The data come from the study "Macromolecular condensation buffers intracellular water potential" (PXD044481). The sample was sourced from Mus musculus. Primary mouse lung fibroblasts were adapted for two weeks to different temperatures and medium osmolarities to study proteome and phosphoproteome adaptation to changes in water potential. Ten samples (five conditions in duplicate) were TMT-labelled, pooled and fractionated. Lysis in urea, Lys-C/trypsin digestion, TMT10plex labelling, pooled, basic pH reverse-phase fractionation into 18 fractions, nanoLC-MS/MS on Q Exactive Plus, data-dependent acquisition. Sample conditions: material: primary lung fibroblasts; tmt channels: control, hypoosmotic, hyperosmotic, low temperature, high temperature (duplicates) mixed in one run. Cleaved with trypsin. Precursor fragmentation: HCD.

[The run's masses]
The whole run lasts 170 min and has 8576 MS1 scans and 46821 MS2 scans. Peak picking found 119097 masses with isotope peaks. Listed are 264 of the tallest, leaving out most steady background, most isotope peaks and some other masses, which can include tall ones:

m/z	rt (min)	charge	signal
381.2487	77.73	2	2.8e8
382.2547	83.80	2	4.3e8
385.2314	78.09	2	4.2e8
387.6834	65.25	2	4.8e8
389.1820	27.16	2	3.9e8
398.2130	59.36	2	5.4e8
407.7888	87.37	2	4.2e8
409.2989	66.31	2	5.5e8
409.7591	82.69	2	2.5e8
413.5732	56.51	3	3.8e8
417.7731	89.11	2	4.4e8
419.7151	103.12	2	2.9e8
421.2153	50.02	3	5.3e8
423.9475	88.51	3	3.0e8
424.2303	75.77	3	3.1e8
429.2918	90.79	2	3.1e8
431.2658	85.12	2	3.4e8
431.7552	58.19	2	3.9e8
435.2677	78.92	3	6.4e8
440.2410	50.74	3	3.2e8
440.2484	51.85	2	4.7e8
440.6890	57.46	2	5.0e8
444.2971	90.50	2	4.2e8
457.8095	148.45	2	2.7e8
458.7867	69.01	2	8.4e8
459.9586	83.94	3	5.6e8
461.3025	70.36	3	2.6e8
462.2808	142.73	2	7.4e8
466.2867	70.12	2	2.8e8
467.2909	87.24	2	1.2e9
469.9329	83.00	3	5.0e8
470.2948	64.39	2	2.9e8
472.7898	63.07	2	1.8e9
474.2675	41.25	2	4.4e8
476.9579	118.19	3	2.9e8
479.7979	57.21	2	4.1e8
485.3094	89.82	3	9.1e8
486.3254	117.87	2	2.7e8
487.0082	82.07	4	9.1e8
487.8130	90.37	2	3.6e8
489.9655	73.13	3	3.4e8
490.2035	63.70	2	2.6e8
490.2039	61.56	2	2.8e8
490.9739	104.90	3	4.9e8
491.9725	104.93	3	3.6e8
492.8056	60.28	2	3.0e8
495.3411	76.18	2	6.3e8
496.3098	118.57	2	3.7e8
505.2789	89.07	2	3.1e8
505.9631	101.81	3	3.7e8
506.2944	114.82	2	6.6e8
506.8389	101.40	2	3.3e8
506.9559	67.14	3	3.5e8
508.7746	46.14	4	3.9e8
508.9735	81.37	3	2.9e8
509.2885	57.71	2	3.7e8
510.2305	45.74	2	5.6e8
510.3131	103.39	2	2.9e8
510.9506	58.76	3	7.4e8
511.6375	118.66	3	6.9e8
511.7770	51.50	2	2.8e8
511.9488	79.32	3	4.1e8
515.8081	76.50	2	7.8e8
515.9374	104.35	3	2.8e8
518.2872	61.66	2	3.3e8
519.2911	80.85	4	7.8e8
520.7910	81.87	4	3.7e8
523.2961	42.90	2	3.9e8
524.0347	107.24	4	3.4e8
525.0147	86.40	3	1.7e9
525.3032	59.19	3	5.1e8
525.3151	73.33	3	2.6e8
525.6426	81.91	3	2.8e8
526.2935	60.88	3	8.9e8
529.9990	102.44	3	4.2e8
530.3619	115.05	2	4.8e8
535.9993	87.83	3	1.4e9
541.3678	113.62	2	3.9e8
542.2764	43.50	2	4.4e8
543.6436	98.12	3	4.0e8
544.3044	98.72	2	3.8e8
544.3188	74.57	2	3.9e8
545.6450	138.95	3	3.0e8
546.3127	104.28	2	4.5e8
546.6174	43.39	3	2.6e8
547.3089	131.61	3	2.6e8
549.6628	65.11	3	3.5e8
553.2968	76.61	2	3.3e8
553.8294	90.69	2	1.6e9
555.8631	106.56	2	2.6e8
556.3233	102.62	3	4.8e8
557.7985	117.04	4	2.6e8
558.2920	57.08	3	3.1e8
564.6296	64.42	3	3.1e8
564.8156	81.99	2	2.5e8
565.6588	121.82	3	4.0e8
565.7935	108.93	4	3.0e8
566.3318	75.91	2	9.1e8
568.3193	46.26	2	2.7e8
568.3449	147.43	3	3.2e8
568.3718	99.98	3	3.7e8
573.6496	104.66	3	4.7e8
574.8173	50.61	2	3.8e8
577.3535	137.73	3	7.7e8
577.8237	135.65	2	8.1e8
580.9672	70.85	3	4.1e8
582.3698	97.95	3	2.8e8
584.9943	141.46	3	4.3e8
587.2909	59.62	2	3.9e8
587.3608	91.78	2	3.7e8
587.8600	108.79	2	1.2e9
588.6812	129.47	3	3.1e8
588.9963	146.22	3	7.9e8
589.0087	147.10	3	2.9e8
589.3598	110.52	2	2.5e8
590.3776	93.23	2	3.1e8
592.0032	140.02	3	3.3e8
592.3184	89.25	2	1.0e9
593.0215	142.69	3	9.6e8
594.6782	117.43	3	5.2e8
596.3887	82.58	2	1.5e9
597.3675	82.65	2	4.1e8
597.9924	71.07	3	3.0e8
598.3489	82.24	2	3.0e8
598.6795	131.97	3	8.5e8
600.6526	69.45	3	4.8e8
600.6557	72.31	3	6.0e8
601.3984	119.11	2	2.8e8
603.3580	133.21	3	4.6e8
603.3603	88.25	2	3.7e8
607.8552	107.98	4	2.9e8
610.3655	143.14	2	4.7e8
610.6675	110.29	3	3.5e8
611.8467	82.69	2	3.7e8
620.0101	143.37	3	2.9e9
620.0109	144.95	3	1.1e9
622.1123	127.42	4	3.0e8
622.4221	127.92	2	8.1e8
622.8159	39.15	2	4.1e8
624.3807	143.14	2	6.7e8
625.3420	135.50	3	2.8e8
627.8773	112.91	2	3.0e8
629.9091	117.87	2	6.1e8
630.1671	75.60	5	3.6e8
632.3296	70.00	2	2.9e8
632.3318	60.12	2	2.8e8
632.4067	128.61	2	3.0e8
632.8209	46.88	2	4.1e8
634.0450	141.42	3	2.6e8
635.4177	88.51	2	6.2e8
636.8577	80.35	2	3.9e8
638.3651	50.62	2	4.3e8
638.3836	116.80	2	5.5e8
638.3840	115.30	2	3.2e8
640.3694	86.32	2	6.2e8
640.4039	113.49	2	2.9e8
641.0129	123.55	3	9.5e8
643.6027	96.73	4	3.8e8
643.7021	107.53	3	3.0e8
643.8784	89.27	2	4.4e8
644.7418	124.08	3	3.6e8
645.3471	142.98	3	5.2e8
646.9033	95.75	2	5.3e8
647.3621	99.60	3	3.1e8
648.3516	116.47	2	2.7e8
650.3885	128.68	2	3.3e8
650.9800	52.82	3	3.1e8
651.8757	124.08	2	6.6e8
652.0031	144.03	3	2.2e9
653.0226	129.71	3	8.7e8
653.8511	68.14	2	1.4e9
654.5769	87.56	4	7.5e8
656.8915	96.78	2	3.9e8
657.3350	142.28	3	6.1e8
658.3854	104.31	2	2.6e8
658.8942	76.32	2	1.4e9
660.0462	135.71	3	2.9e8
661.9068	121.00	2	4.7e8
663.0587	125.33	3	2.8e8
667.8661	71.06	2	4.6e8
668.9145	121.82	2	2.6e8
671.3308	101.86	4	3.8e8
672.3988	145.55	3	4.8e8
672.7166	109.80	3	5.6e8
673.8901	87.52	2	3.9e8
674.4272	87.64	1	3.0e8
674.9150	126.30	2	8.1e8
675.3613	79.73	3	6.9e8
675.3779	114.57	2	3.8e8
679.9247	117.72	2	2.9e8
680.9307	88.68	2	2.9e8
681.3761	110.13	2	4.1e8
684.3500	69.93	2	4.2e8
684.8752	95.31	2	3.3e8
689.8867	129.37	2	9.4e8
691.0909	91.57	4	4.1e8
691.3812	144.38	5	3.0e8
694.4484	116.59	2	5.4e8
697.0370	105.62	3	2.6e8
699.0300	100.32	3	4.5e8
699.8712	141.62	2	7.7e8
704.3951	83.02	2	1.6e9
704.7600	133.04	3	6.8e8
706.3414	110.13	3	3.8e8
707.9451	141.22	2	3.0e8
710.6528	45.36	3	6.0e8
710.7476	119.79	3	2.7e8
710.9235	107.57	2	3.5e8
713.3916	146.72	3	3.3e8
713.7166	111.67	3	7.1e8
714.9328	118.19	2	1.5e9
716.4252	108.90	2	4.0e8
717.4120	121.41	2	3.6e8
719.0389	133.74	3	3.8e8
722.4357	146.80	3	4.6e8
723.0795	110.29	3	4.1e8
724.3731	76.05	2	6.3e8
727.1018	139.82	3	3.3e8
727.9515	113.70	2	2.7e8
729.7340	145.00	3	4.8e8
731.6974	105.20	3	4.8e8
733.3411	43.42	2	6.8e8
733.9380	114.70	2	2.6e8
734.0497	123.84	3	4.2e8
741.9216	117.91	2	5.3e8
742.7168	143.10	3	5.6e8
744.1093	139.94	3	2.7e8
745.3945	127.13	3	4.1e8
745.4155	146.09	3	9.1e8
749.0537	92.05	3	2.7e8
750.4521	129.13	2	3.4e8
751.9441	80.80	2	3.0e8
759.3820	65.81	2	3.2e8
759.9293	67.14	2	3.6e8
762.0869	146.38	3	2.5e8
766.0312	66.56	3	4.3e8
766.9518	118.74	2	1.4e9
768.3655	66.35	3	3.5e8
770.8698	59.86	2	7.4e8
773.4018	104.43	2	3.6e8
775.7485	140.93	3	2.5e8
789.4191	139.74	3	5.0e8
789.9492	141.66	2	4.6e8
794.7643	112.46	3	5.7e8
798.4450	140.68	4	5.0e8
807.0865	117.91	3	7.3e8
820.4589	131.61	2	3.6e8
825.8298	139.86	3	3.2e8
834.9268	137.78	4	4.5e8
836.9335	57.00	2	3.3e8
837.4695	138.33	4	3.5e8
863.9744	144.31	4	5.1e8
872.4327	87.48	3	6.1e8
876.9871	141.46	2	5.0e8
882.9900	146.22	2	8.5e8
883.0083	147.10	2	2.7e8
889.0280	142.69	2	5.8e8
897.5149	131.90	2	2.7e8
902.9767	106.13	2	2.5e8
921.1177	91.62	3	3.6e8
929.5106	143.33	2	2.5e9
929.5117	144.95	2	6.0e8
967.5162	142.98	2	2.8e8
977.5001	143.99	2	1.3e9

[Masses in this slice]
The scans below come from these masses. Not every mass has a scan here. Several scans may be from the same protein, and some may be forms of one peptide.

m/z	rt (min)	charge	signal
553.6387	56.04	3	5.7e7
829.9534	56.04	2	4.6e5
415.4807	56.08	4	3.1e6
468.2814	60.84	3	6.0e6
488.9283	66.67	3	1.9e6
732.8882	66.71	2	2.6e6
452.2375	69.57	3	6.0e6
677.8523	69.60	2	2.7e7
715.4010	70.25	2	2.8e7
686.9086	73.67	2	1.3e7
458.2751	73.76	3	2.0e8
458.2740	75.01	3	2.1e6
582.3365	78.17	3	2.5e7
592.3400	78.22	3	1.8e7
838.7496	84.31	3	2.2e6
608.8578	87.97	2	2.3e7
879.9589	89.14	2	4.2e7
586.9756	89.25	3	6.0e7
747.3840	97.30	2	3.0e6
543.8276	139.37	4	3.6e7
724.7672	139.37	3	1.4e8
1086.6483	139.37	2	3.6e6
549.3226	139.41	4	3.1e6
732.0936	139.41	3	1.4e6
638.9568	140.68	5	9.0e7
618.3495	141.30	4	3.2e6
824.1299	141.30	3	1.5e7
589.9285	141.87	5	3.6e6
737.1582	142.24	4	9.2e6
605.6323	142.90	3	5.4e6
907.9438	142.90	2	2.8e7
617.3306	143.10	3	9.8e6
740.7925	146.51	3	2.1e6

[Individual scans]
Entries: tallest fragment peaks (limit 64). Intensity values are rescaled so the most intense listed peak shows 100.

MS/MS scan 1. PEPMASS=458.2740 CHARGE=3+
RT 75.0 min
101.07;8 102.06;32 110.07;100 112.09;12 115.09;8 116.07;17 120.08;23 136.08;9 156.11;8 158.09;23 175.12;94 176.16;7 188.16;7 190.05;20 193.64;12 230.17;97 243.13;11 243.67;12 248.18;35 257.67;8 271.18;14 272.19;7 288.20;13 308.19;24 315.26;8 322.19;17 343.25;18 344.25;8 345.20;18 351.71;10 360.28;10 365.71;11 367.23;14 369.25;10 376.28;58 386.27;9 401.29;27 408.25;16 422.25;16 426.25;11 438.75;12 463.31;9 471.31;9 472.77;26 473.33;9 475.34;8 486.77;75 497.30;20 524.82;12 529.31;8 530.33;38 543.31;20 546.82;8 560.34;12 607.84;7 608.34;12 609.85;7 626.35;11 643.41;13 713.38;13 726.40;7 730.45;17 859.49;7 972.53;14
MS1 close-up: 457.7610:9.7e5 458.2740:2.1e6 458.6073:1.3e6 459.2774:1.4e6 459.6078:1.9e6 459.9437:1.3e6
Ion assignments:
175.12 → y1 +R
288.20 → y2 +I
401.29 → y3 +L
530.33 → y4 +E
643.41 → y5 +L
730.45 → y6 +S
859.49 → y7 +E
386.27 → b1 +(tmt)-R
193.64 → b1^2
257.67 → b2^2 +Q
322.19 → b3^2 +E
365.71 → b4^2 +S
422.25 → b5^2 +L
972.53 → b6 +E
486.77 → b6^2
543.31 → b7^2 +L
158.09 → y1-NH3
271.18 → y2-NH3
497.30 → b2-NH3
626.35 → b3-NH3
713.38 → b4-NH3
101.07 → imm. Q
102.06 → imm. E
112.09 → imm. R-NH3
230.17 → whole tag
Sequence: (tmt)-RQESLELIR
ID confidence: 99%
Runners-up: n/a

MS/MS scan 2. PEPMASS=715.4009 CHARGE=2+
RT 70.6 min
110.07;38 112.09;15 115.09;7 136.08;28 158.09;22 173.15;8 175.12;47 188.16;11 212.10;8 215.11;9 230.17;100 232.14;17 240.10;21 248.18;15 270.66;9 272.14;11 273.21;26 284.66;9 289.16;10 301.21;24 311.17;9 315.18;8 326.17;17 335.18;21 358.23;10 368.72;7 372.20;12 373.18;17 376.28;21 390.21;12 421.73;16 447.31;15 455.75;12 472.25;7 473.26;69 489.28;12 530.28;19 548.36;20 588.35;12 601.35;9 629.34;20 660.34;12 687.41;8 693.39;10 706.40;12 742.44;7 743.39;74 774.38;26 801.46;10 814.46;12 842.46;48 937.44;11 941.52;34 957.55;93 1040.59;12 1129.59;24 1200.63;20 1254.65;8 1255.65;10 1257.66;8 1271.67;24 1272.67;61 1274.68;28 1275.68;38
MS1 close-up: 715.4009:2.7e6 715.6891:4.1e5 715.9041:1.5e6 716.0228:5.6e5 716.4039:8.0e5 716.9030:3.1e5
Ion assignments:
175.12 → y1 +R
232.14 → y2 +G
289.16 → y3 +G
390.21 → y4 +T
489.28 → y5 +V
588.35 → y6 +V
687.41 → y7 +V
801.46 → y8 +N
957.55 → y10 +GV
1129.59 → y12 +GD
301.21 → b1 +(tmt)-A
358.23 → b2 +G
473.26 → b3 +D
530.28 → b4 +G
629.34 → b5 +V
743.39 → b6 +N
842.46 → b7 +V
941.52 → b8 +V
1040.59 → b9 +V
158.09 → y1-NH3
215.11 → y2-NH3
272.14 → y3-NH3
372.20 → y4-H2O
373.18 → y4-NH3
472.25 → y5-NH3
273.21 → a1
601.35 → a5
814.46 → a7
706.40 → prec-H2O^2
112.09 → imm. R-NH3
230.17 → whole tag
Sequence: (tmt)-AGDGVNVVVTGGR
ID confidence: 99%
Runners-up: n/a

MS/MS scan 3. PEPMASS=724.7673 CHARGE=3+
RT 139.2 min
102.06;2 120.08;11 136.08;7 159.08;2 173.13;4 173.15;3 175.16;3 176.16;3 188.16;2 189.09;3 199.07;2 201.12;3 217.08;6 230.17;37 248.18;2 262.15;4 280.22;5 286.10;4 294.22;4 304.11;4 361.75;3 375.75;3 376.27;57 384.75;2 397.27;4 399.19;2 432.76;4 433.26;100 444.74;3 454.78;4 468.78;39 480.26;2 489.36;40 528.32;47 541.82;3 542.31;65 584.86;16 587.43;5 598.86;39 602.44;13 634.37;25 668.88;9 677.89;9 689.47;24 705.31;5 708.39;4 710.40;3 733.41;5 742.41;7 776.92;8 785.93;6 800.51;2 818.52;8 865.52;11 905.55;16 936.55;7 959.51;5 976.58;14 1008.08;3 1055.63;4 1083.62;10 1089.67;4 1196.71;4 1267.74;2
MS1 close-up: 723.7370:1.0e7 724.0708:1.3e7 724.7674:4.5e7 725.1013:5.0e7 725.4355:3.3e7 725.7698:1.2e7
Ion assignments:
376.27 → y1 +K(tmt)
489.36 → y2 +I
602.44 → y3 +L
689.47 → y4 +S
818.52 → y5 +E
905.55 → y6 +S
976.58 → y7 +A
1089.67 → y8 +L
587.43 → b1 +(tmt)-K(tmt)
294.22 → b1^2
375.75 → b2^2 +Y
865.52 → b3 +D
433.26 → b3^2
936.55 → b4 +A
468.78 → b4^2
1083.62 → b5 +F
542.31 → b5^2
1196.71 → b6 +L
598.86 → b6^2
1267.74 → b7 +A
634.37 → b7^2
677.89 → b8^2 +S
742.41 → b9^2 +E
785.93 → b10^2 +S
800.51 → y5-H2O
668.88 → b8-H2O^2
733.41 → b9-H2O^2
776.92 → b10-H2O^2
1055.63 → a5
159.08 → internal AS
173.13 → internal SL-CO
189.09 → internal SE-CO
199.07 → internal SE-H2O
201.12 → internal SL
217.08 → internal SE
286.10 → internal SES-H2O
304.11 → internal SES
102.06 → imm. E
120.08 → imm. F
136.08 → imm. Y
230.17 → whole tag
Sequence: (tmt)-K(tmt)YDAFLASESLIK(tmt)
ID confidence: 99%
Runners-up: n/a

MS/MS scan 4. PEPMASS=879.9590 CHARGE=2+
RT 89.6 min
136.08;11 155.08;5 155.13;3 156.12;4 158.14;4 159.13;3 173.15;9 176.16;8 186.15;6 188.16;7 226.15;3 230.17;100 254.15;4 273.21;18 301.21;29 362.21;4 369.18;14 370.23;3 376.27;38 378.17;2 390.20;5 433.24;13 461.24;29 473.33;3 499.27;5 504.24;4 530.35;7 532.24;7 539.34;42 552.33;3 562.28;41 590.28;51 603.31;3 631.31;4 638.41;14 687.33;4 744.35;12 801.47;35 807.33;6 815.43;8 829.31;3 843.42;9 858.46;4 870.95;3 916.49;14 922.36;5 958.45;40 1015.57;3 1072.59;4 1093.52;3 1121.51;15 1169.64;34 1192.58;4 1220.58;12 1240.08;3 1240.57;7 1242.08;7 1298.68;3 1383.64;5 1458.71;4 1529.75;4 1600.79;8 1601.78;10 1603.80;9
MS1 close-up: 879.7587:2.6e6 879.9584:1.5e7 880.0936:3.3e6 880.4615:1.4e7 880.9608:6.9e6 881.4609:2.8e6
Ion assignments:
376.27 → y1 +K(tmt)
539.34 → y2 +Y
638.41 → y3 +V
801.47 → y4 +Y
916.49 → y5 +D
1015.57 → y6 +V
1072.59 → y7 +G
1169.64 → y8 +P
1298.68 → y9 +E
1458.71 → y10 +C(cam)
301.21 → b1 +(tmt)-A
461.24 → b2 +C(cam)
590.28 → b3 +E
687.33 → b4 +P
744.35 → b5 +G
843.42 → b6 +V
958.45 → b7 +D
1121.51 → b8 +Y
1220.58 → b9 +V
1383.64 → b10 +Y
273.21 → a1
433.24 → a2
562.28 → a3
815.43 → a6
1093.52 → a8
1192.58 → a9
870.95 → prec-H2O^2
155.08 → internal PG
254.15 → internal PGV
369.18 → internal PGVD
378.17 → internal VDY
532.24 → internal PGVDY
631.31 → internal PGVDYV
136.08 → imm. Y
230.17 → whole tag
Sequence: (tmt)-AC(cam)EPGVDYVYK(tmt)
ID confidence: 99%
Runners-up: n/a

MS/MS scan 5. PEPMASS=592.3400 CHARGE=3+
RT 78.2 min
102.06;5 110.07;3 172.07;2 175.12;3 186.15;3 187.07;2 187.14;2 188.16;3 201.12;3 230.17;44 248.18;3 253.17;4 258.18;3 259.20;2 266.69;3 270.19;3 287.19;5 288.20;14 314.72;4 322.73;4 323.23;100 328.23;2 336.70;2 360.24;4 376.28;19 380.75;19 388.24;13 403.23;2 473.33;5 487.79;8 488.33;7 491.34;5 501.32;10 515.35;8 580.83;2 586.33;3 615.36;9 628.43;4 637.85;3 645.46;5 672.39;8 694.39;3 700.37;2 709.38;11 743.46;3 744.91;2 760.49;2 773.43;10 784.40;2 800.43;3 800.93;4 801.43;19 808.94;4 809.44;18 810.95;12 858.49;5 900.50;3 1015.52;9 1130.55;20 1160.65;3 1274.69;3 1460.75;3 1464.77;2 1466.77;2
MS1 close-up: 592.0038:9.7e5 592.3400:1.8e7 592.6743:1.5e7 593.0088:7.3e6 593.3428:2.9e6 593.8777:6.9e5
Ion assignments:
376.28 → y1 +K(tmt)
266.69 → y2^2 +R
645.46 → y3 +L
323.23 → y3^2
760.49 → y4 +D
380.75 → y4^2
487.79 → y6^2 +VD
1160.65 → y8 +GE
580.83 → y8^2
1274.69 → y9 +N
637.85 → y9^2
694.39 → y10^2 +I
744.91 → y11^2 +T
287.19 → b1 +(tmt)-G
388.24 → b2 +T
501.32 → b3 +I
615.36 → b4 +N
672.39 → b5 +G
801.43 → b6 +E
900.50 → b7 +V
1015.52 → b8 +D
1130.55 → b9 +D
700.37 → b11^2 +LR
515.35 → y2-NH3
258.18 → y2-NH3^2
628.43 → y3-NH3
314.72 → y3-NH3^2
743.46 → y4-NH3
858.49 → y5-NH3
784.40 → b6-NH3
259.20 → a1
360.24 → a2
473.33 → a3
773.43 → a6
586.33 → prec-H2O^3
172.07 → internal NG
187.07 → internal GE
270.19 → internal LR
102.06 → imm. E
230.17 → whole tag
Sequence: (tmt)-GTINGEVDDLRK(tmt)
ID confidence: 99%
Runners-up: n/a

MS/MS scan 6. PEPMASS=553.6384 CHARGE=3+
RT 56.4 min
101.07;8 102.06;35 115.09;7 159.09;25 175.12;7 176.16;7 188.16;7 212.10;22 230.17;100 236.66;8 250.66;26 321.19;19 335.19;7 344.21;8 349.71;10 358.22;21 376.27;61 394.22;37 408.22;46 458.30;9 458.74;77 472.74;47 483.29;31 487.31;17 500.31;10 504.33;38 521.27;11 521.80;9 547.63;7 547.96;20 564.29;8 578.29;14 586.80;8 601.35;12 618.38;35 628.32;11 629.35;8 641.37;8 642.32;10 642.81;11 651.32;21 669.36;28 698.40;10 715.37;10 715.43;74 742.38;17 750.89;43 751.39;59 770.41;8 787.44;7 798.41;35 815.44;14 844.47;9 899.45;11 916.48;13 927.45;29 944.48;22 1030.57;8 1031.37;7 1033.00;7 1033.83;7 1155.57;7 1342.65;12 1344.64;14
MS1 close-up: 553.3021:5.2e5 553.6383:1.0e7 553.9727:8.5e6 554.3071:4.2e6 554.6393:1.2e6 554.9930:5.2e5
Ion assignments:
376.27 → y1 +K(tmt)
504.33 → y2 +Q
618.38 → y3 +N
715.43 → y4 +P
358.22 → y4^2
844.47 → y5 +E
344.21 → b1 +(tmt)-N
500.31 → b2 +R
250.66 → b2^2
815.44 → b4 +WE
408.22 → b4^2
944.48 → b5 +E
472.74 → b5^2
521.27 → b6^2 +P
1155.57 → b7 +N
578.29 → b7^2
642.32 → b8^2 +Q
487.31 → y2-NH3
601.35 → y3-NH3
698.40 → y4-NH3
349.71 → y4-NH3^2
483.29 → b2-NH3
669.36 → b3-NH3
335.19 → b3-NH3^2
798.41 → b4-NH3
927.45 → b5-NH3
787.44 → a4
916.48 → a5
547.63 → prec-H2O^3
547.96 → prec-NH3^3
212.10 → internal PN
101.07 → imm. Q
102.06 → imm. E
159.09 → imm. W
230.17 → whole tag
Sequence: (tmt)-NRWEEPNQK(tmt)
ID confidence: 99%
Runners-up: n/a

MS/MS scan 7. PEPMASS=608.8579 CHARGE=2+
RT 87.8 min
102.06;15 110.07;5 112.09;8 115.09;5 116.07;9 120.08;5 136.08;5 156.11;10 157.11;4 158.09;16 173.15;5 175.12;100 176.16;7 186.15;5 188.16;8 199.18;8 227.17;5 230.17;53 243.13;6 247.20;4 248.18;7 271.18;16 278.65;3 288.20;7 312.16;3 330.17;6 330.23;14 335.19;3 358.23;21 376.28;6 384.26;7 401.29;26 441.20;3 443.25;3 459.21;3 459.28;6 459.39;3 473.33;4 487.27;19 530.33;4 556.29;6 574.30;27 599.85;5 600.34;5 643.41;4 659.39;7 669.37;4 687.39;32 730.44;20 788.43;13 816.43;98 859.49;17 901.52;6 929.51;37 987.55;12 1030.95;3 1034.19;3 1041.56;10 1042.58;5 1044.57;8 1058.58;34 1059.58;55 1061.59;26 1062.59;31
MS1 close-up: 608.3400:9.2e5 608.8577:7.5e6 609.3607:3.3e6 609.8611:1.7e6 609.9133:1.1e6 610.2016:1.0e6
Relative to scan 1, this peptide measures about 156.10 Da lighter. The peaks in common include that scan's y1, y2, y3, y4, y5, y6 and y7. Shifted by that mass: scan 1's b6 to 816.43 (b5 here).
Ion assignments:
175.12 → y1 +R
288.20 → y2 +I
401.29 → y3 +L
530.33 → y4 +E
643.41 → y5 +L
730.44 → y6 +S
859.49 → y7 +E
358.23 → b1 +(tmt)-Q
487.27 → b2 +E
574.30 → b3 +S
687.39 → b4 +L
816.43 → b5 +E
929.51 → b6 +L
157.11 → y1-H2O
158.09 → y1-NH3
271.18 → y2-NH3
384.26 → y3-NH3
556.29 → b3-H2O
669.37 → b4-H2O
330.23 → a1
459.28 → a2
659.39 → a4
788.43 → a5
901.52 → a6
599.85 → prec-H2O^2
600.34 → prec-NH3^2
199.18 → internal LI-CO
227.17 → internal LI
243.13 → internal LE
312.16 → internal ESL-H2O
330.17 → internal ESL
443.25 → internal SLEL
459.21 → internal ESLE
102.06 → imm. E
112.09 → imm. R-NH3
230.17 → whole tag
Sequence: (tmt)-QESLELIR
ID confidence: 99%
Runners-up: n/a

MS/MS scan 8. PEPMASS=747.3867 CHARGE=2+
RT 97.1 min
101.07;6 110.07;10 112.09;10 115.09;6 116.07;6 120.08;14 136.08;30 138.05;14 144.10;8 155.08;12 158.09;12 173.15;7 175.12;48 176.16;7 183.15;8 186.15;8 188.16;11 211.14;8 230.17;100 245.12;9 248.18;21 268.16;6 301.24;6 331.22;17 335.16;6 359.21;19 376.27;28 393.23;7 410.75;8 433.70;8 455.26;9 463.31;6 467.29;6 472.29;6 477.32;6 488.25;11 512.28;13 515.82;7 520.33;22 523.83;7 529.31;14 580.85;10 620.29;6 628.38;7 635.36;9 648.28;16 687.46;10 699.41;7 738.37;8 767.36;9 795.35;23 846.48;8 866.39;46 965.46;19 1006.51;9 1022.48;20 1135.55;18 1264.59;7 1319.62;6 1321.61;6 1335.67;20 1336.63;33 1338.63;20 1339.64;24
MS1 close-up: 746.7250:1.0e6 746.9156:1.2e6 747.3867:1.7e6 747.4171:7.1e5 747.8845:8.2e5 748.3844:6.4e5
Ion assignments:
175.12 → y1 +R
472.29 → y4 +PLS
529.31 → y5 +G
628.38 → y6 +V
699.41 → y7 +A
846.48 → y8 +F
1006.51 → y9 +C(cam)
1135.55 → y10 +E
359.21 → b1 +(tmt)-E
488.25 → b2 +E
648.28 → b3 +C(cam)
795.35 → b4 +F
866.39 → b5 +A
965.46 → b6 +V
1022.48 → b7 +G
158.09 → y1-NH3
245.12 → y2-NH3
455.26 → y4-NH3
512.28 → y5-NH3
331.22 → a1
620.29 → a3
767.36 → a4
738.37 → prec-H2O^2
268.16 → internal GPL
112.09 → imm. R-NH3
120.08 → imm. F
230.17 → whole tag
Sequence: (tmt)-EEC(cam)FAVGPLSR
ID confidence: 99%
Runners-up: n/a

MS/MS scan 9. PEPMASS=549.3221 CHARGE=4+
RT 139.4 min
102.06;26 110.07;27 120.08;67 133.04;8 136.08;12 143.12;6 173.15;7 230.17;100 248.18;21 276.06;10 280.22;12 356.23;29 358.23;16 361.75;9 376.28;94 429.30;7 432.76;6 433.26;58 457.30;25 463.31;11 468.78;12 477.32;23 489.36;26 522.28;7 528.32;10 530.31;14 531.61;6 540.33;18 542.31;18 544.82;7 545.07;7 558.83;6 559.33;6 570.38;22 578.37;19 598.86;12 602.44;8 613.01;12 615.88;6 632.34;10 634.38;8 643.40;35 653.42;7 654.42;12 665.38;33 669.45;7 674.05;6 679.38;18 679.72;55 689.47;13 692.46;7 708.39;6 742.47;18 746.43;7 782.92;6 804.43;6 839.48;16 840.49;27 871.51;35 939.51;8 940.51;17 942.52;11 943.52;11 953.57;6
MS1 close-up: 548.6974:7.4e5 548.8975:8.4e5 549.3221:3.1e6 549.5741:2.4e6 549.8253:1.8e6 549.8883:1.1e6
Compared with scan 3, the neutral mass is about 21.98 Da heavier. The peaks in common include that scan's b4^2, b5^2, b6^2, b7^2, y1, y2, y3 and y4.
Ion assignments:
376.28 → y1 +K(tmt)
489.36 → y2 +I
602.44 → y3 +L
689.47 → y4 +S
665.38 → y10^2
804.43 → y12^2 +YD
433.26 → b3^2 +(tmt)-K(tmt)YD
468.78 → b4^2 +A
542.31 → b5^2 +F
598.86 → b6^2 +L
634.38 → b7^2 +A
544.82 → prec-H2O^4
545.07 → prec-NH3^4
120.08 → imm. F
136.08 → imm. Y
230.17 → whole tag
Sequence: (tmt)-K(tmt)YDAFLASESLIK(tmt) with a sodium ion in place of a proton (+21.982 Da); the site is not settled
ID confidence: 90%
Runners-up: n/a

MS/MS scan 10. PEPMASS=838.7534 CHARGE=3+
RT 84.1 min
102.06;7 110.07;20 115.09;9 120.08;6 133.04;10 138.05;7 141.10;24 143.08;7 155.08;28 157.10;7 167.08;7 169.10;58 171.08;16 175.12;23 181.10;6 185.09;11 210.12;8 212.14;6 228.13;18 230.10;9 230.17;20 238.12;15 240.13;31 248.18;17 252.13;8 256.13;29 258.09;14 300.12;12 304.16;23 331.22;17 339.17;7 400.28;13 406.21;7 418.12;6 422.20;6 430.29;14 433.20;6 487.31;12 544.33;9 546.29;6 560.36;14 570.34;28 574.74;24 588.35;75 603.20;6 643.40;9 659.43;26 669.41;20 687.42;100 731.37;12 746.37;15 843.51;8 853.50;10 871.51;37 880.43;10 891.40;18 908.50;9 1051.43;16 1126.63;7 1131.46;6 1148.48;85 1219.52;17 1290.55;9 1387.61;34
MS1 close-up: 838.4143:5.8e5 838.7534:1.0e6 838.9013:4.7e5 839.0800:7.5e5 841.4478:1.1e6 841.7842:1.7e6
Ion assignments:
175.12 → y1 +R
304.16 → y2 +E
433.20 → y3 +E
546.29 → y4 +L
731.37 → y6 +GQ
891.40 → y7 +C(cam)
1051.43 → y8 +C(cam)
1148.48 → y9 +P
574.74 → y9^2
1219.52 → y10 +A
1290.55 → y11 +A
1387.61 → y12 +P
331.22 → b1 +(tmt)-T
430.29 → b2 +V
487.31 → b3 +G
588.35 → b4 +T
687.42 → b5 +V
871.51 → b7 +PS
1126.63 → b10 +PGT
1131.46 → y9-NH3
570.34 → b4-H2O
669.41 → b5-H2O
853.50 → b7-H2O
560.36 → a4
659.43 → a5
843.51 → a7
115.09 → internal AA-CO
141.10 → internal PA-CO
143.08 → internal AA
155.08 → internal PG
157.10 → internal VG
167.08 → internal PS-H2O
169.10 → internal PA
185.09 → internal PS
230.10 → internal PC(cam)-CO
238.12 → internal PGT-H2O
240.13 → internal PAA
256.13 → internal PGT
258.09 → internal PC(cam)
339.17 → internal PSPG
418.12 → internal PC(cam)C(cam)
603.20 → internal PC(cam)C(cam)GQ
102.06 → imm. E
133.04 → imm. C(cam)
230.17 → whole tag
Sequence: (tmt)-TVGTVPSPGTPAAPC(cam)C(cam)GQLEER via the M+1 peak
ID confidence: 99%
Runners-up: n/a

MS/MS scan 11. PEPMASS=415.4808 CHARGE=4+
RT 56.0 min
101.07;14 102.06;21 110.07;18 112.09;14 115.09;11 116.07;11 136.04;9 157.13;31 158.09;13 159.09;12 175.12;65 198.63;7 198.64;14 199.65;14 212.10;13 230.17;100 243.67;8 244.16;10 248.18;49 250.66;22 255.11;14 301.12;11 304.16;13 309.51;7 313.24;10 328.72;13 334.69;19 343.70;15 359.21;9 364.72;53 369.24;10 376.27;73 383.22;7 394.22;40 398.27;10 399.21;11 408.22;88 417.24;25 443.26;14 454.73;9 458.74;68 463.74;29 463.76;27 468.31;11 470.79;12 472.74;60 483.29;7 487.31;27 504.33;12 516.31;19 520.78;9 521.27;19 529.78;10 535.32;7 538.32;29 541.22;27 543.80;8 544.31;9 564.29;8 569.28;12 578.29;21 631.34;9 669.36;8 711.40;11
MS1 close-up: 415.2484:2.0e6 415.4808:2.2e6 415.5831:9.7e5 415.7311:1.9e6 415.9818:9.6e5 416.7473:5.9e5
The same neutral mass as scan 6, in a different charge state and at about the same time. The peaks in common include that scan's b2^2, b4^2, b5^2, b6^2, b7^2, y1 and y2.
Ion assignments:
376.27 → y1 +K(tmt)
504.33 → y2 +Q
250.66 → b2^2 +(tmt)-NR
343.70 → b3^2 +W
408.22 → b4^2 +E
472.74 → b5^2 +E
521.27 → b6^2 +P
578.29 → b7^2 +N
487.31 → y2-NH3
244.16 → y2-NH3^2
483.29 → b2-NH3
669.36 → b3-NH3
399.21 → b4-H2O^2
463.74 → b5-H2O^2
569.28 → b7-H2O^2
101.07 → imm. Q
102.06 → imm. E
112.09 → imm. R-NH3
159.09 → imm. W
230.17 → whole tag
Sequence: (tmt)-NRWEEPNQK(tmt)
ID confidence: 99%
Runners-up: n/a

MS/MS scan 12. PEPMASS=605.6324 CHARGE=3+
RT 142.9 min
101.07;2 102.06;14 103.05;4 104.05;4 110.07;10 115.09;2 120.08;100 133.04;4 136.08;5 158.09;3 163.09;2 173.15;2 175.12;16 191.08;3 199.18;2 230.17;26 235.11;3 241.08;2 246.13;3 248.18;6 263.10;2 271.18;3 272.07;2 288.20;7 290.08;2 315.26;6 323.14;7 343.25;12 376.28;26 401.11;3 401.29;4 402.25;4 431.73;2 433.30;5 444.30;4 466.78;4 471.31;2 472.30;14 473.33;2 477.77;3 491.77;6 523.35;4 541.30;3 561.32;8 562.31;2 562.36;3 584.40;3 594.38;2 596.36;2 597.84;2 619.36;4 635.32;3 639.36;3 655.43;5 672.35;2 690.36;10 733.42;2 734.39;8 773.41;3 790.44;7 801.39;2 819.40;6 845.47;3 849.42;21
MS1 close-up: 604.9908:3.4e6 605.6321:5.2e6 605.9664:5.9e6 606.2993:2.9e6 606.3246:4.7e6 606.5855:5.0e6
Ion assignments:
175.12 → y1 +R
288.20 → y2 +L
401.29 → y3 +L
561.32 → y4 +C(cam)
690.36 → y5 +E
819.40 → y6 +E
343.25 → b1 +(tmt)-I
472.30 → b2 +E
619.36 → b3 +F
734.39 → b4 +D
849.42 → b5 +D
158.09 → y1-NH3
271.18 → y2-NH3
672.35 → y5-H2O
801.39 → y6-H2O
315.26 → a1
444.30 → a2
235.11 → internal FD-CO
263.10 → internal FD
272.07 → internal EC(cam)-H2O
290.08 → internal EC(cam)
102.06 → imm. E
120.08 → imm. F
133.04 → imm. C(cam)
230.17 → whole tag
Sequence: (tmt)-IEFDDFEEC(cam)LLR
ID confidence: 99%
Runners-up: n/a

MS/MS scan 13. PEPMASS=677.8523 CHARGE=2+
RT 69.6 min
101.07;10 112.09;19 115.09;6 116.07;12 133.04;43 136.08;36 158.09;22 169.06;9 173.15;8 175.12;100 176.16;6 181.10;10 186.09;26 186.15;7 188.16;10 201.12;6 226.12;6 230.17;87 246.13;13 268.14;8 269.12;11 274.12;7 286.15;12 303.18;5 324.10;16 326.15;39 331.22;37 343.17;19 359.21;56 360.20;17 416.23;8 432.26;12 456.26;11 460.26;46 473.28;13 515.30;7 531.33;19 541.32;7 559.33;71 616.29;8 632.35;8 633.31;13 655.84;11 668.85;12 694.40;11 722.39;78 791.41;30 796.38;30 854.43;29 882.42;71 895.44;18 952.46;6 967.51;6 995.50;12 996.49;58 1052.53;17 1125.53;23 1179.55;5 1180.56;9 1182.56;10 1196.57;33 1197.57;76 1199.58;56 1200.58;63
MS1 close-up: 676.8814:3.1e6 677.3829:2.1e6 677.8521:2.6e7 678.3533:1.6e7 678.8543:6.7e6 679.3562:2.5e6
Ion assignments:
175.12 → y1 +R
303.18 → y2 +Q
360.20 → y3 +G
473.28 → y4 +I
633.31 → y5 +C(cam)
796.38 → y6 +Y
895.44 → y7 +V
996.49 → y8 +T
359.21 → b1 +(tmt)-E
460.26 → b2 +T
559.33 → b3 +V
722.39 → b4 +Y
882.42 → b5 +C(cam)
995.50 → b6 +I
1052.53 → b7 +G
158.09 → y1-NH3
286.15 → y2-NH3
343.17 → y3-NH3
456.26 → y4-NH3
616.29 → y5-NH3
541.32 → b3-H2O
331.22 → a1
432.26 → a2
531.33 → a3
694.40 → a4
854.43 → a5
967.51 → a6
668.85 → prec-H2O^2
186.09 → internal GQ
201.12 → internal TV
246.13 → internal C(cam)I-CO
274.12 → internal C(cam)I
324.10 → internal YC(cam)
101.07 → imm. Q
112.09 → imm. R-NH3
133.04 → imm. C(cam)
136.08 → imm. Y
230.17 → whole tag
Sequence: (tmt)-ETVYC(cam)IGQR
ID confidence: 99%
Runners-up: n/a

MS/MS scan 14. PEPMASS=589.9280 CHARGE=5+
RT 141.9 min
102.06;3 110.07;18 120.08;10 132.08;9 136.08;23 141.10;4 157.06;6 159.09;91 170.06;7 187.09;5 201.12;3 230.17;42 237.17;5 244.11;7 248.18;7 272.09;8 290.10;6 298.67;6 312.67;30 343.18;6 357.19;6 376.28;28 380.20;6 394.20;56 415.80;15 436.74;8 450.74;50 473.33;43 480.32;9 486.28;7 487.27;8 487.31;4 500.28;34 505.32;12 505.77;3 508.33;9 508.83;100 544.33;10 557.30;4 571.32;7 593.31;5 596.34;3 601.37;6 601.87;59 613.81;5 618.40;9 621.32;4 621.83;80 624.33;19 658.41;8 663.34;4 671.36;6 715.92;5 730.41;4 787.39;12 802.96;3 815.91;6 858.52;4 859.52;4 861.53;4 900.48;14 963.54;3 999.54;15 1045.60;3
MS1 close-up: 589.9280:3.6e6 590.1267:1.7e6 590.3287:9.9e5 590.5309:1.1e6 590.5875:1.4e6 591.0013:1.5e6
Ion assignments:
376.28 → y1 +K(tmt)
473.33 → y2 +P
237.17 → y2^2
415.80 → y3^2 +K(tmt)
480.32 → y4^2 +E
508.83 → y5^2 +G
601.87 → y6^2 +W
658.41 → y7^2 +L
715.92 → y8^2 +D
802.96 → y10^2 +SS
487.27 → b3 +(tmt)-EGA
624.33 → b4 +H
312.67 → b4^2
787.39 → b5 +Y
394.20 → b5^2
900.48 → b6 +L
450.74 → b6^2
999.54 → b7 +V
500.28 → b7^2
593.31 → b8^2 +W
621.83 → b9^2 +G
671.36 → b10^2 +V
815.91 → b13^2 +SSD
596.34 → a4
244.11 → internal WG
272.09 → internal SSD-H2O
290.10 → internal SSD
343.18 → internal VWG
357.19 → internal LWG
487.31 → internal EK(tmt)
544.33 → internal GEK(tmt)
730.41 → internal WGEK(tmt)
102.06 → imm. E
110.07 → imm. H
136.08 → imm. Y
159.09 → imm. W
230.17 → whole tag
Sequence: (tmt)-EGAHYLVWGVSSDLWGEK(tmt)PK(tmt)
ID confidence: 99%
Runners-up: n/a

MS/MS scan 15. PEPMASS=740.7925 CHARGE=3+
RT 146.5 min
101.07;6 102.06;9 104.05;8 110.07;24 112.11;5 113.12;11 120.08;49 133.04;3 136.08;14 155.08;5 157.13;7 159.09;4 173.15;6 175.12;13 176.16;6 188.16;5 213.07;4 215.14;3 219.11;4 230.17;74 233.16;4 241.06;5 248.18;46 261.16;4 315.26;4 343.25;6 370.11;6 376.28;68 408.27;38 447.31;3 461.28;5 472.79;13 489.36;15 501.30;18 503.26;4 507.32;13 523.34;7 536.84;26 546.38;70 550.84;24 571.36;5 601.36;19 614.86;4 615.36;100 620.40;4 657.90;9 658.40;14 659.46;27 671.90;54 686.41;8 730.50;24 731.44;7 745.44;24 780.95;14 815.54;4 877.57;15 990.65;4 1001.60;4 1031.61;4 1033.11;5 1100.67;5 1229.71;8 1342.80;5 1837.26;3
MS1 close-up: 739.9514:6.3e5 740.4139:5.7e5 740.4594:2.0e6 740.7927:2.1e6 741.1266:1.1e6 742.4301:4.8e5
Ion assignments: -
Sequence: no reliable match

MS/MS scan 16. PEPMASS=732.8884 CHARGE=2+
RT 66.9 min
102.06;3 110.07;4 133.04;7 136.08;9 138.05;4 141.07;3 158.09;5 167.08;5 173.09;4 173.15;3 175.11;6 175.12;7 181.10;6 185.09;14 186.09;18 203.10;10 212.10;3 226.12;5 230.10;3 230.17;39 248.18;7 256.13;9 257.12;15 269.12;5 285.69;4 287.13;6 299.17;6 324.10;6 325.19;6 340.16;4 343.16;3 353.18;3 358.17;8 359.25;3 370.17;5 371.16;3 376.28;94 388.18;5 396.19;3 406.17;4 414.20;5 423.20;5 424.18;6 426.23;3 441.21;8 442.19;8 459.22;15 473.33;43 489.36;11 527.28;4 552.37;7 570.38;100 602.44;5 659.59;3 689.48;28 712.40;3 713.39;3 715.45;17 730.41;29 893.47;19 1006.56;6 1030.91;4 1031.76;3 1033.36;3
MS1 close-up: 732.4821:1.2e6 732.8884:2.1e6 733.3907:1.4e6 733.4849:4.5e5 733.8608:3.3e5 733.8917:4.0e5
Ion assignments:
376.28 → y1 +K(tmt)
473.33 → y2 +P
570.38 → y3 +P
730.41 → y4 +C(cam)
893.47 → y5 +Y
1006.56 → y6 +I
203.10 → b2 +TT
388.18 → b4 +AN
459.22 → b5 +A
359.25 → y1-NH3
552.37 → y3-H2O
712.40 → y4-H2O
713.39 → y4-NH3
185.09 → b2-H2O
256.13 → b3-H2O
370.17 → b4-H2O
371.16 → b4-NH3
441.21 → b5-H2O
442.19 → b5-NH3
175.11 → a2
158.09 → internal AN-CO
173.09 → internal TA
186.09 → internal AN
257.12 → internal ANA
269.12 → internal TAN-H2O
287.13 → internal TAN
299.17 → internal NAI
324.10 → internal YC(cam)
358.17 → internal TANA
133.04 → imm. C(cam)
136.08 → imm. Y
230.17 → whole tag
Sequence: TTANAIYC(cam)PPK(tmt)
ID confidence: 99%
Runners-up: n/a

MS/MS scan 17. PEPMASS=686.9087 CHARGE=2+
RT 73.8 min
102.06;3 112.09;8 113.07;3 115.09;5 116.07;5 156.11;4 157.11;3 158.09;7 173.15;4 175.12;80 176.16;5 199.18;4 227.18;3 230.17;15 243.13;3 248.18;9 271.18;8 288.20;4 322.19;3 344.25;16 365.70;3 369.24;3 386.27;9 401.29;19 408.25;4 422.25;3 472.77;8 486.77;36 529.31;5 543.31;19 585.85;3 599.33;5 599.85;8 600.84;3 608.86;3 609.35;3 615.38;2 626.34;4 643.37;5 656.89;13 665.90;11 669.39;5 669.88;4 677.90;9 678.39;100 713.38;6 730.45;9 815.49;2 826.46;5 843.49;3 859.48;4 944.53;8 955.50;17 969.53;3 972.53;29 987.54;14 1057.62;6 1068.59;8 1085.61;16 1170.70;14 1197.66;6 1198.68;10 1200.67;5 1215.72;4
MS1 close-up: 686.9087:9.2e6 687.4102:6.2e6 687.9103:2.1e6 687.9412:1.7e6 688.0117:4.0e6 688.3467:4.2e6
The same neutral mass as scan 1, at another charge. Shared peaks include scan 1's b6, b6^2, b7^2, y1, y2, y3, y6 and y7.
Ion assignments:
175.12 → y1 +R
288.20 → y2 +I
401.29 → y3 +L
730.45 → y6 +SLE
859.48 → y7 +E
987.54 → y8 +Q
386.27 → b1 +(tmt)-R
643.37 → b3 +QE
365.70 → b4^2 +S
843.49 → b5 +L
422.25 → b5^2
972.53 → b6 +E
486.77 → b6^2
1085.61 → b7 +L
543.31 → b7^2
599.85 → b8^2 +I
157.11 → y1-H2O
158.09 → y1-NH3
271.18 → y2-NH3
969.53 → y8-H2O
626.34 → b3-NH3
713.38 → b4-NH3
826.46 → b5-NH3
955.50 → b6-NH3
1068.59 → b7-NH3
615.38 → a3
815.49 → a5
944.53 → a6
1057.62 → a7
677.90 → prec-H2O^2
678.39 → prec-NH3^2
199.18 → internal LI-CO
227.18 → internal LI
243.13 → internal LE
102.06 → imm. E
112.09 → imm. R-NH3
230.17 → whole tag
Sequence: (tmt)-RQESLELIR
ID confidence: 99%
Runners-up: n/a

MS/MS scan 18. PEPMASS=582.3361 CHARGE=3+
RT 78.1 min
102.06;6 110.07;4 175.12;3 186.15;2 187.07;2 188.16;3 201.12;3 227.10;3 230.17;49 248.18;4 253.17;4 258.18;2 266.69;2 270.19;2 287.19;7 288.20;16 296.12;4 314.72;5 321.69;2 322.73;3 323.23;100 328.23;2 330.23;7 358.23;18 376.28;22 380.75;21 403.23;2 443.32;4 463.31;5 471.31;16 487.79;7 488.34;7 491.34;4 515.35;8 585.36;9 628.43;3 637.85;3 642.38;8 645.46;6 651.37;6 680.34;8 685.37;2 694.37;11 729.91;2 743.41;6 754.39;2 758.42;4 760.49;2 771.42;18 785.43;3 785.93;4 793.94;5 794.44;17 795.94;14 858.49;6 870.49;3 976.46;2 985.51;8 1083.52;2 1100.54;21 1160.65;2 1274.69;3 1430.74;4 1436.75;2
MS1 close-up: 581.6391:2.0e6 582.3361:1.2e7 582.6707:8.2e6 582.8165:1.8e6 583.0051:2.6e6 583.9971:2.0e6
Ion assignments:
376.28 → y1 +K(tmt)
266.69 → y2^2 +R
645.46 → y3 +L
323.23 → y3^2
760.49 → y4 +D
380.75 → y4^2
487.79 → y6^2 +VD
1160.65 → y8 +GE
1274.69 → y9 +N
637.85 → y9^2
729.91 → y11^2 +AI
287.19 → b1 +(tmt)-G
358.23 → b2 +A
471.31 → b3 +I
585.36 → b4 +N
642.38 → b5 +G
771.42 → b6 +E
870.49 → b7 +V
985.51 → b8 +D
1100.54 → b9 +D
685.37 → b11^2 +LR
515.35 → y2-NH3
258.18 → y2-NH3^2
628.43 → y3-NH3
314.72 → y3-NH3^2
858.49 → y5-NH3
754.39 → b6-NH3
1083.52 → b9-NH3
330.23 → a2
443.32 → a3
187.07 → internal GE
270.19 → internal LR
102.06 → imm. E
230.17 → whole tag
Sequence: (tmt)-GAINGEVDDLRK(tmt)
ID confidence: 99%
Runners-up: n/a

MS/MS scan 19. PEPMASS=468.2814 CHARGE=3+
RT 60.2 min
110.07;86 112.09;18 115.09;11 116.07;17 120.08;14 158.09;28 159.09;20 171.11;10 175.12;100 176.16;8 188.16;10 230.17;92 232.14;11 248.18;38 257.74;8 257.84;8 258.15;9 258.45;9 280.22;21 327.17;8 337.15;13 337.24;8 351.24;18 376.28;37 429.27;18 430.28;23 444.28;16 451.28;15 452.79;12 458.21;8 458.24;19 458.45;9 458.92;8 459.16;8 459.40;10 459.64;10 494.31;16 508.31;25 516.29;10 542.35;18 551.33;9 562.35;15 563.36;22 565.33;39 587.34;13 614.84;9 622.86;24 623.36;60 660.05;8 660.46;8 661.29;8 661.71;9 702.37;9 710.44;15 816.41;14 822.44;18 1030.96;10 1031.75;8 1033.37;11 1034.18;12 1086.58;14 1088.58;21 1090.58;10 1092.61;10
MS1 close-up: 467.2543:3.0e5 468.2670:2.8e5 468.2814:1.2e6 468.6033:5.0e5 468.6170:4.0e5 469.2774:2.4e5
Ion assignments:
175.12 → y1 +R
516.29 → y4 +QNV
702.37 → y5 +W
816.41 → y6 +N
351.24 → b2^2 +(tmt)-K(tmt)N
444.28 → b3^2 +W
508.31 → b4^2 +Q
565.33 → b5^2 +N
158.09 → y1-NH3
112.09 → imm. R-NH3
159.09 → imm. W
230.17 → whole tag
Sequence: (tmt)-K(tmt)NWQNVR
ID confidence: 99%
Runners-up: n/a

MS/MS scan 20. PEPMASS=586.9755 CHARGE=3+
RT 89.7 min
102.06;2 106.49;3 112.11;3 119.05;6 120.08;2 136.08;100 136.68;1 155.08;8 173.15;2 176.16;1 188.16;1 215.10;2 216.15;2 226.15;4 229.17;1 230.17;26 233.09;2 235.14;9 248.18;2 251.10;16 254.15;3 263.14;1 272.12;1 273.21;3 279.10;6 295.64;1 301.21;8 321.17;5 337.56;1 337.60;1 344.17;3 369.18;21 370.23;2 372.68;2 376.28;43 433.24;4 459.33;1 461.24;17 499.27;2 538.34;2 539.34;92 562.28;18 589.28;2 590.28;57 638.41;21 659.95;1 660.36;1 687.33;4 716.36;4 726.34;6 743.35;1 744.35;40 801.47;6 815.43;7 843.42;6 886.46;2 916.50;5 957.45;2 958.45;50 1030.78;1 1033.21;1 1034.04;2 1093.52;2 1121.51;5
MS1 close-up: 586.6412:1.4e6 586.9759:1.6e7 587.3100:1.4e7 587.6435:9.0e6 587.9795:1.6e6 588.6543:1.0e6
Same neutral mass as scan 4, at another charge and at about the same time. The peaks in common include that scan's b6, b7, b8, y1, y2, y3, y4 and y5.
Ion assignments:
376.28 → y1 +K(tmt)
539.34 → y2 +Y
638.41 → y3 +V
801.47 → y4 +Y
916.50 → y5 +D
301.21 → b1 +(tmt)-A
461.24 → b2 +C(cam)
590.28 → b3 +E
687.33 → b4 +P
744.35 → b5 +G
843.42 → b6 +V
958.45 → b7 +D
1121.51 → b8 +Y
726.34 → b5-H2O
273.21 → a1
433.24 → a2
562.28 → a3
716.36 → a5
815.43 → a6
1093.52 → a8
155.08 → internal PG
215.10 → internal VD
235.14 → internal YV-CO
251.10 → internal DY-CO
254.15 → internal PGV
263.14 → internal YV
272.12 → internal GVD
279.10 → internal DY
369.18 → internal PGVD
102.06 → imm. E
136.08 → imm. Y
230.17 → whole tag
Sequence: (tmt)-AC(cam)EPGVDYVYK(tmt)
ID confidence: 99%
Runners-up: n/a

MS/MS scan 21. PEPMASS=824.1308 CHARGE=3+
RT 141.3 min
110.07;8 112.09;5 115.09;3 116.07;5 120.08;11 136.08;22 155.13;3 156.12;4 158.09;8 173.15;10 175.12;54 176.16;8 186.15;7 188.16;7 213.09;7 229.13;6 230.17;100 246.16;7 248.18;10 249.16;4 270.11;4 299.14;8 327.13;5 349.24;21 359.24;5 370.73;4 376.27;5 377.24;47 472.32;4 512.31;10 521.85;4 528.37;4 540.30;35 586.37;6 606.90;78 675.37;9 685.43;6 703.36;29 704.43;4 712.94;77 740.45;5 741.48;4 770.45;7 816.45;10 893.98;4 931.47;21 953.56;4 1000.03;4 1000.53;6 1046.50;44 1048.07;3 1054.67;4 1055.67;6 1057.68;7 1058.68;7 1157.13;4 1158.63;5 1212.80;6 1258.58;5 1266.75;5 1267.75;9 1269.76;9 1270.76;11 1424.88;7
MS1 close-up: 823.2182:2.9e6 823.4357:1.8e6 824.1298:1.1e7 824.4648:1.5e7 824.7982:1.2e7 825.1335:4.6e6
Ion assignments:
175.12 → y1 +R
246.16 → y2 +A
359.24 → y3 +I
472.32 → y4 +I
586.37 → y5 +N
685.43 → y6 +V
521.85 → y7^2 +K(tmt)
1212.80 → y9 +GL
606.90 → y9^2
1424.88 → y11 +PD
712.94 → y11^2
770.45 → y12^2 +D
377.24 → b1 +(tmt)-F
540.30 → b2 +Y
703.36 → b3 +Y
816.45 → b4 +I
931.47 → b5 +D
1046.50 → b6 +D
1258.58 → b8 +PD
1000.03 → b13^2
158.09 → y1-NH3
229.13 → y2-NH3
704.43 → y11-NH3^2
349.24 → a1
512.31 → a2
675.37 → a3
213.09 → internal DP
270.11 → internal PDG
299.14 → internal YY-CO
327.13 → internal YY
528.37 → internal GLK(tmt)
740.45 → internal PDGLK(tmt)
112.09 → imm. R-NH3
120.08 → imm. F
136.08 → imm. Y
230.17 → whole tag
1000.53 → b13^2+i
Sequence: (tmt)-FYYIDDPDGLK(tmt)VNIIAR
ID confidence: 99%
Runners-up: n/a

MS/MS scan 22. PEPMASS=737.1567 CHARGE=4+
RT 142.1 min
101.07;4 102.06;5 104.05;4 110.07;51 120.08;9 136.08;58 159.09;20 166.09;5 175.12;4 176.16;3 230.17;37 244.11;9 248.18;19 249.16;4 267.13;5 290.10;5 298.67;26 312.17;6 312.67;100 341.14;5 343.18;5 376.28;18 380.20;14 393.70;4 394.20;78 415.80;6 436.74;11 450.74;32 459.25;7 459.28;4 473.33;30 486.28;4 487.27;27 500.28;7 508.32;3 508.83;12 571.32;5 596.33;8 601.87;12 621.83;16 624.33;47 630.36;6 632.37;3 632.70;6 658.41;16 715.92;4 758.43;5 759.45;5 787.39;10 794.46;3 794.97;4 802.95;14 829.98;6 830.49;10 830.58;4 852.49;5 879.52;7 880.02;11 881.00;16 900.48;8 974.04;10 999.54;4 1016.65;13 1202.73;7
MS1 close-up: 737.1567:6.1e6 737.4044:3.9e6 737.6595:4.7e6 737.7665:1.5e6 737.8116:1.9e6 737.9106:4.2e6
The same neutral mass as scan 14, at another charge and at about the same time. Shared peaks include that scan's y1, y2, y3^2, y5^2, y6^2, y7^2, y8^2 and y10^2.
Ion assignments:
376.28 → y1 +K(tmt)
473.33 → y2 +P
830.58 → y3 +K(tmt)
415.80 → y3^2
1016.65 → y5 +GE
508.83 → y5^2
1202.73 → y6 +W
601.87 → y6^2
658.41 → y7^2 +L
715.92 → y8^2 +D
802.95 → y10^2 +SS
852.49 → y11^2 +V
881.00 → y12^2 +G
974.04 → y13^2 +W
487.27 → b3 +(tmt)-EGA
624.33 → b4 +H
312.67 → b4^2
787.39 → b5 +Y
394.20 → b5^2
900.48 → b6 +L
450.74 → b6^2
999.54 → b7 +V
500.28 → b7^2
621.83 → b9^2 +WG
459.28 → a3
596.33 → a4
244.11 → internal WG
290.10 → internal SSD
343.18 → internal VWG
102.06 → imm. E
110.07 → imm. H
136.08 → imm. Y
159.09 → imm. W
230.17 → whole tag
Sequence: (tmt)-EGAHYLVWGVSSDLWGEK(tmt)PK(tmt)
ID confidence: 99%
Runners-up: n/a

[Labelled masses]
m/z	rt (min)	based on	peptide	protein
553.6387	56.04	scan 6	(tmt)-NRWEEPNQK(tmt)	C3 of Bos taurus, a contaminant
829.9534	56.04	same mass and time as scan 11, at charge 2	(tmt)-NRWEEPNQK(tmt)	C3 of Bos taurus, a contaminant
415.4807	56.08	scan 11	(tmt)-NRWEEPNQK(tmt)	C3 of Bos taurus, a contaminant
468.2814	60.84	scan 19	(tmt)-K(tmt)NWQNVR	Rpl10a
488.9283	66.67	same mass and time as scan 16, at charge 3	TTANAIYC(cam)PPK(tmt)	Psmd11
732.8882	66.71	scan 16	TTANAIYC(cam)PPK(tmt)	Psmd11
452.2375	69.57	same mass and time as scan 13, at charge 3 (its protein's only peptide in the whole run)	(tmt)-ETVYC(cam)IGQR	Nck1 (rests on one peptide)
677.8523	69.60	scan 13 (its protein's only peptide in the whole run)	(tmt)-ETVYC(cam)IGQR	Nck1 (rests on one peptide)
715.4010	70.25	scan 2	(tmt)-AGDGVNVVVTGGR	Emilin2
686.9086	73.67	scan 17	(tmt)-RQESLELIR	C3 of Bos taurus, a contaminant
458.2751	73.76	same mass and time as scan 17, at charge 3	(tmt)-RQESLELIR	C3 of Bos taurus, a contaminant
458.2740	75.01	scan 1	(tmt)-RQESLELIR	C3 of Bos taurus, a contaminant
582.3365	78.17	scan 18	(tmt)-GAINGEVDDLRK(tmt)	a variant or close relative of Emilin2
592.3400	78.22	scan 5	(tmt)-GTINGEVDDLRK(tmt)	Emilin2
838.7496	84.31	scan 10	(tmt)-TVGTVPSPGTPAAPC(cam)C(cam)GQLEER via the M+1 peak	Emilin2
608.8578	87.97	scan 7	(tmt)-QESLELIR	C3 of Bos taurus, a contaminant
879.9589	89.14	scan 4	(tmt)-AC(cam)EPGVDYVYK(tmt)	C3 of Bos taurus, a contaminant
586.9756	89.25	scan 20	(tmt)-AC(cam)EPGVDYVYK(tmt)	C3 of Bos taurus, a contaminant
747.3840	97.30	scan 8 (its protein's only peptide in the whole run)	(tmt)-EEC(cam)FAVGPLSR	Scfd2 (rests on one peptide)
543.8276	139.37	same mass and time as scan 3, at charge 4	(tmt)-K(tmt)YDAFLASESLIK(tmt)	Rpl10a
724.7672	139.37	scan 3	(tmt)-K(tmt)YDAFLASESLIK(tmt)	Rpl10a
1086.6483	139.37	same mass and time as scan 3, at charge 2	(tmt)-K(tmt)YDAFLASESLIK(tmt)	Rpl10a
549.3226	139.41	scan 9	(tmt)-K(tmt)YDAFLASESLIK(tmt) with a sodium ion in place of a proton (+21.982 Da) (unlocalised)	Rpl10a
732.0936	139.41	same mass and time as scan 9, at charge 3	(tmt)-K(tmt)YDAFLASESLIK(tmt) with a sodium ion in place of a proton (+21.982 Da); the site is not settled	Rpl10a
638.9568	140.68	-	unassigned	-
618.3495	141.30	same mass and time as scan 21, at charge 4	(tmt)-FYYIDDPDGLK(tmt)VNIIAR	C3 of Bos taurus, a contaminant
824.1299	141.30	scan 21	(tmt)-FYYIDDPDGLK(tmt)VNIIAR	C3 of Bos taurus, a contaminant
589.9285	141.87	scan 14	(tmt)-EGAHYLVWGVSSDLWGEK(tmt)PK(tmt)	C3 of Bos taurus, a contaminant
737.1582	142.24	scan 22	(tmt)-EGAHYLVWGVSSDLWGEK(tmt)PK(tmt)	C3 of Bos taurus, a contaminant
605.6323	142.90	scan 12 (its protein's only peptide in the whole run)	(tmt)-IEFDDFEEC(cam)LLR	Ndufs5 (rests on one peptide)
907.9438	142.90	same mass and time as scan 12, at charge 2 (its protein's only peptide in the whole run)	(tmt)-IEFDDFEEC(cam)LLR	Ndufs5 (rests on one peptide)
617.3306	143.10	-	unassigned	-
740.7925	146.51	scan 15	unassigned	-

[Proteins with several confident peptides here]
- Scans 1, 4, 6, 7, 11, 14, 17, 20, 21 and 22: 6 peptides of Complement C3 (C3, Q2UVX4, Bos taurus), a common contaminant. These scans cover residues 241-257, 1041-1049, 1217-1225, 1534-1544 and 1596-1615 of its 1661 residues.
- Scans 2, 5, 10 and 18: 4 peptides of EMILIN-2 (Emilin2, Q8K482) or of its close relatives.
- Scans 3, 9 and 19: 2 peptides of Large ribosomal subunit protein uL1 (Rpl10a, P53026). These scans cover residues 106-118 and 196-202 of its 217 residues.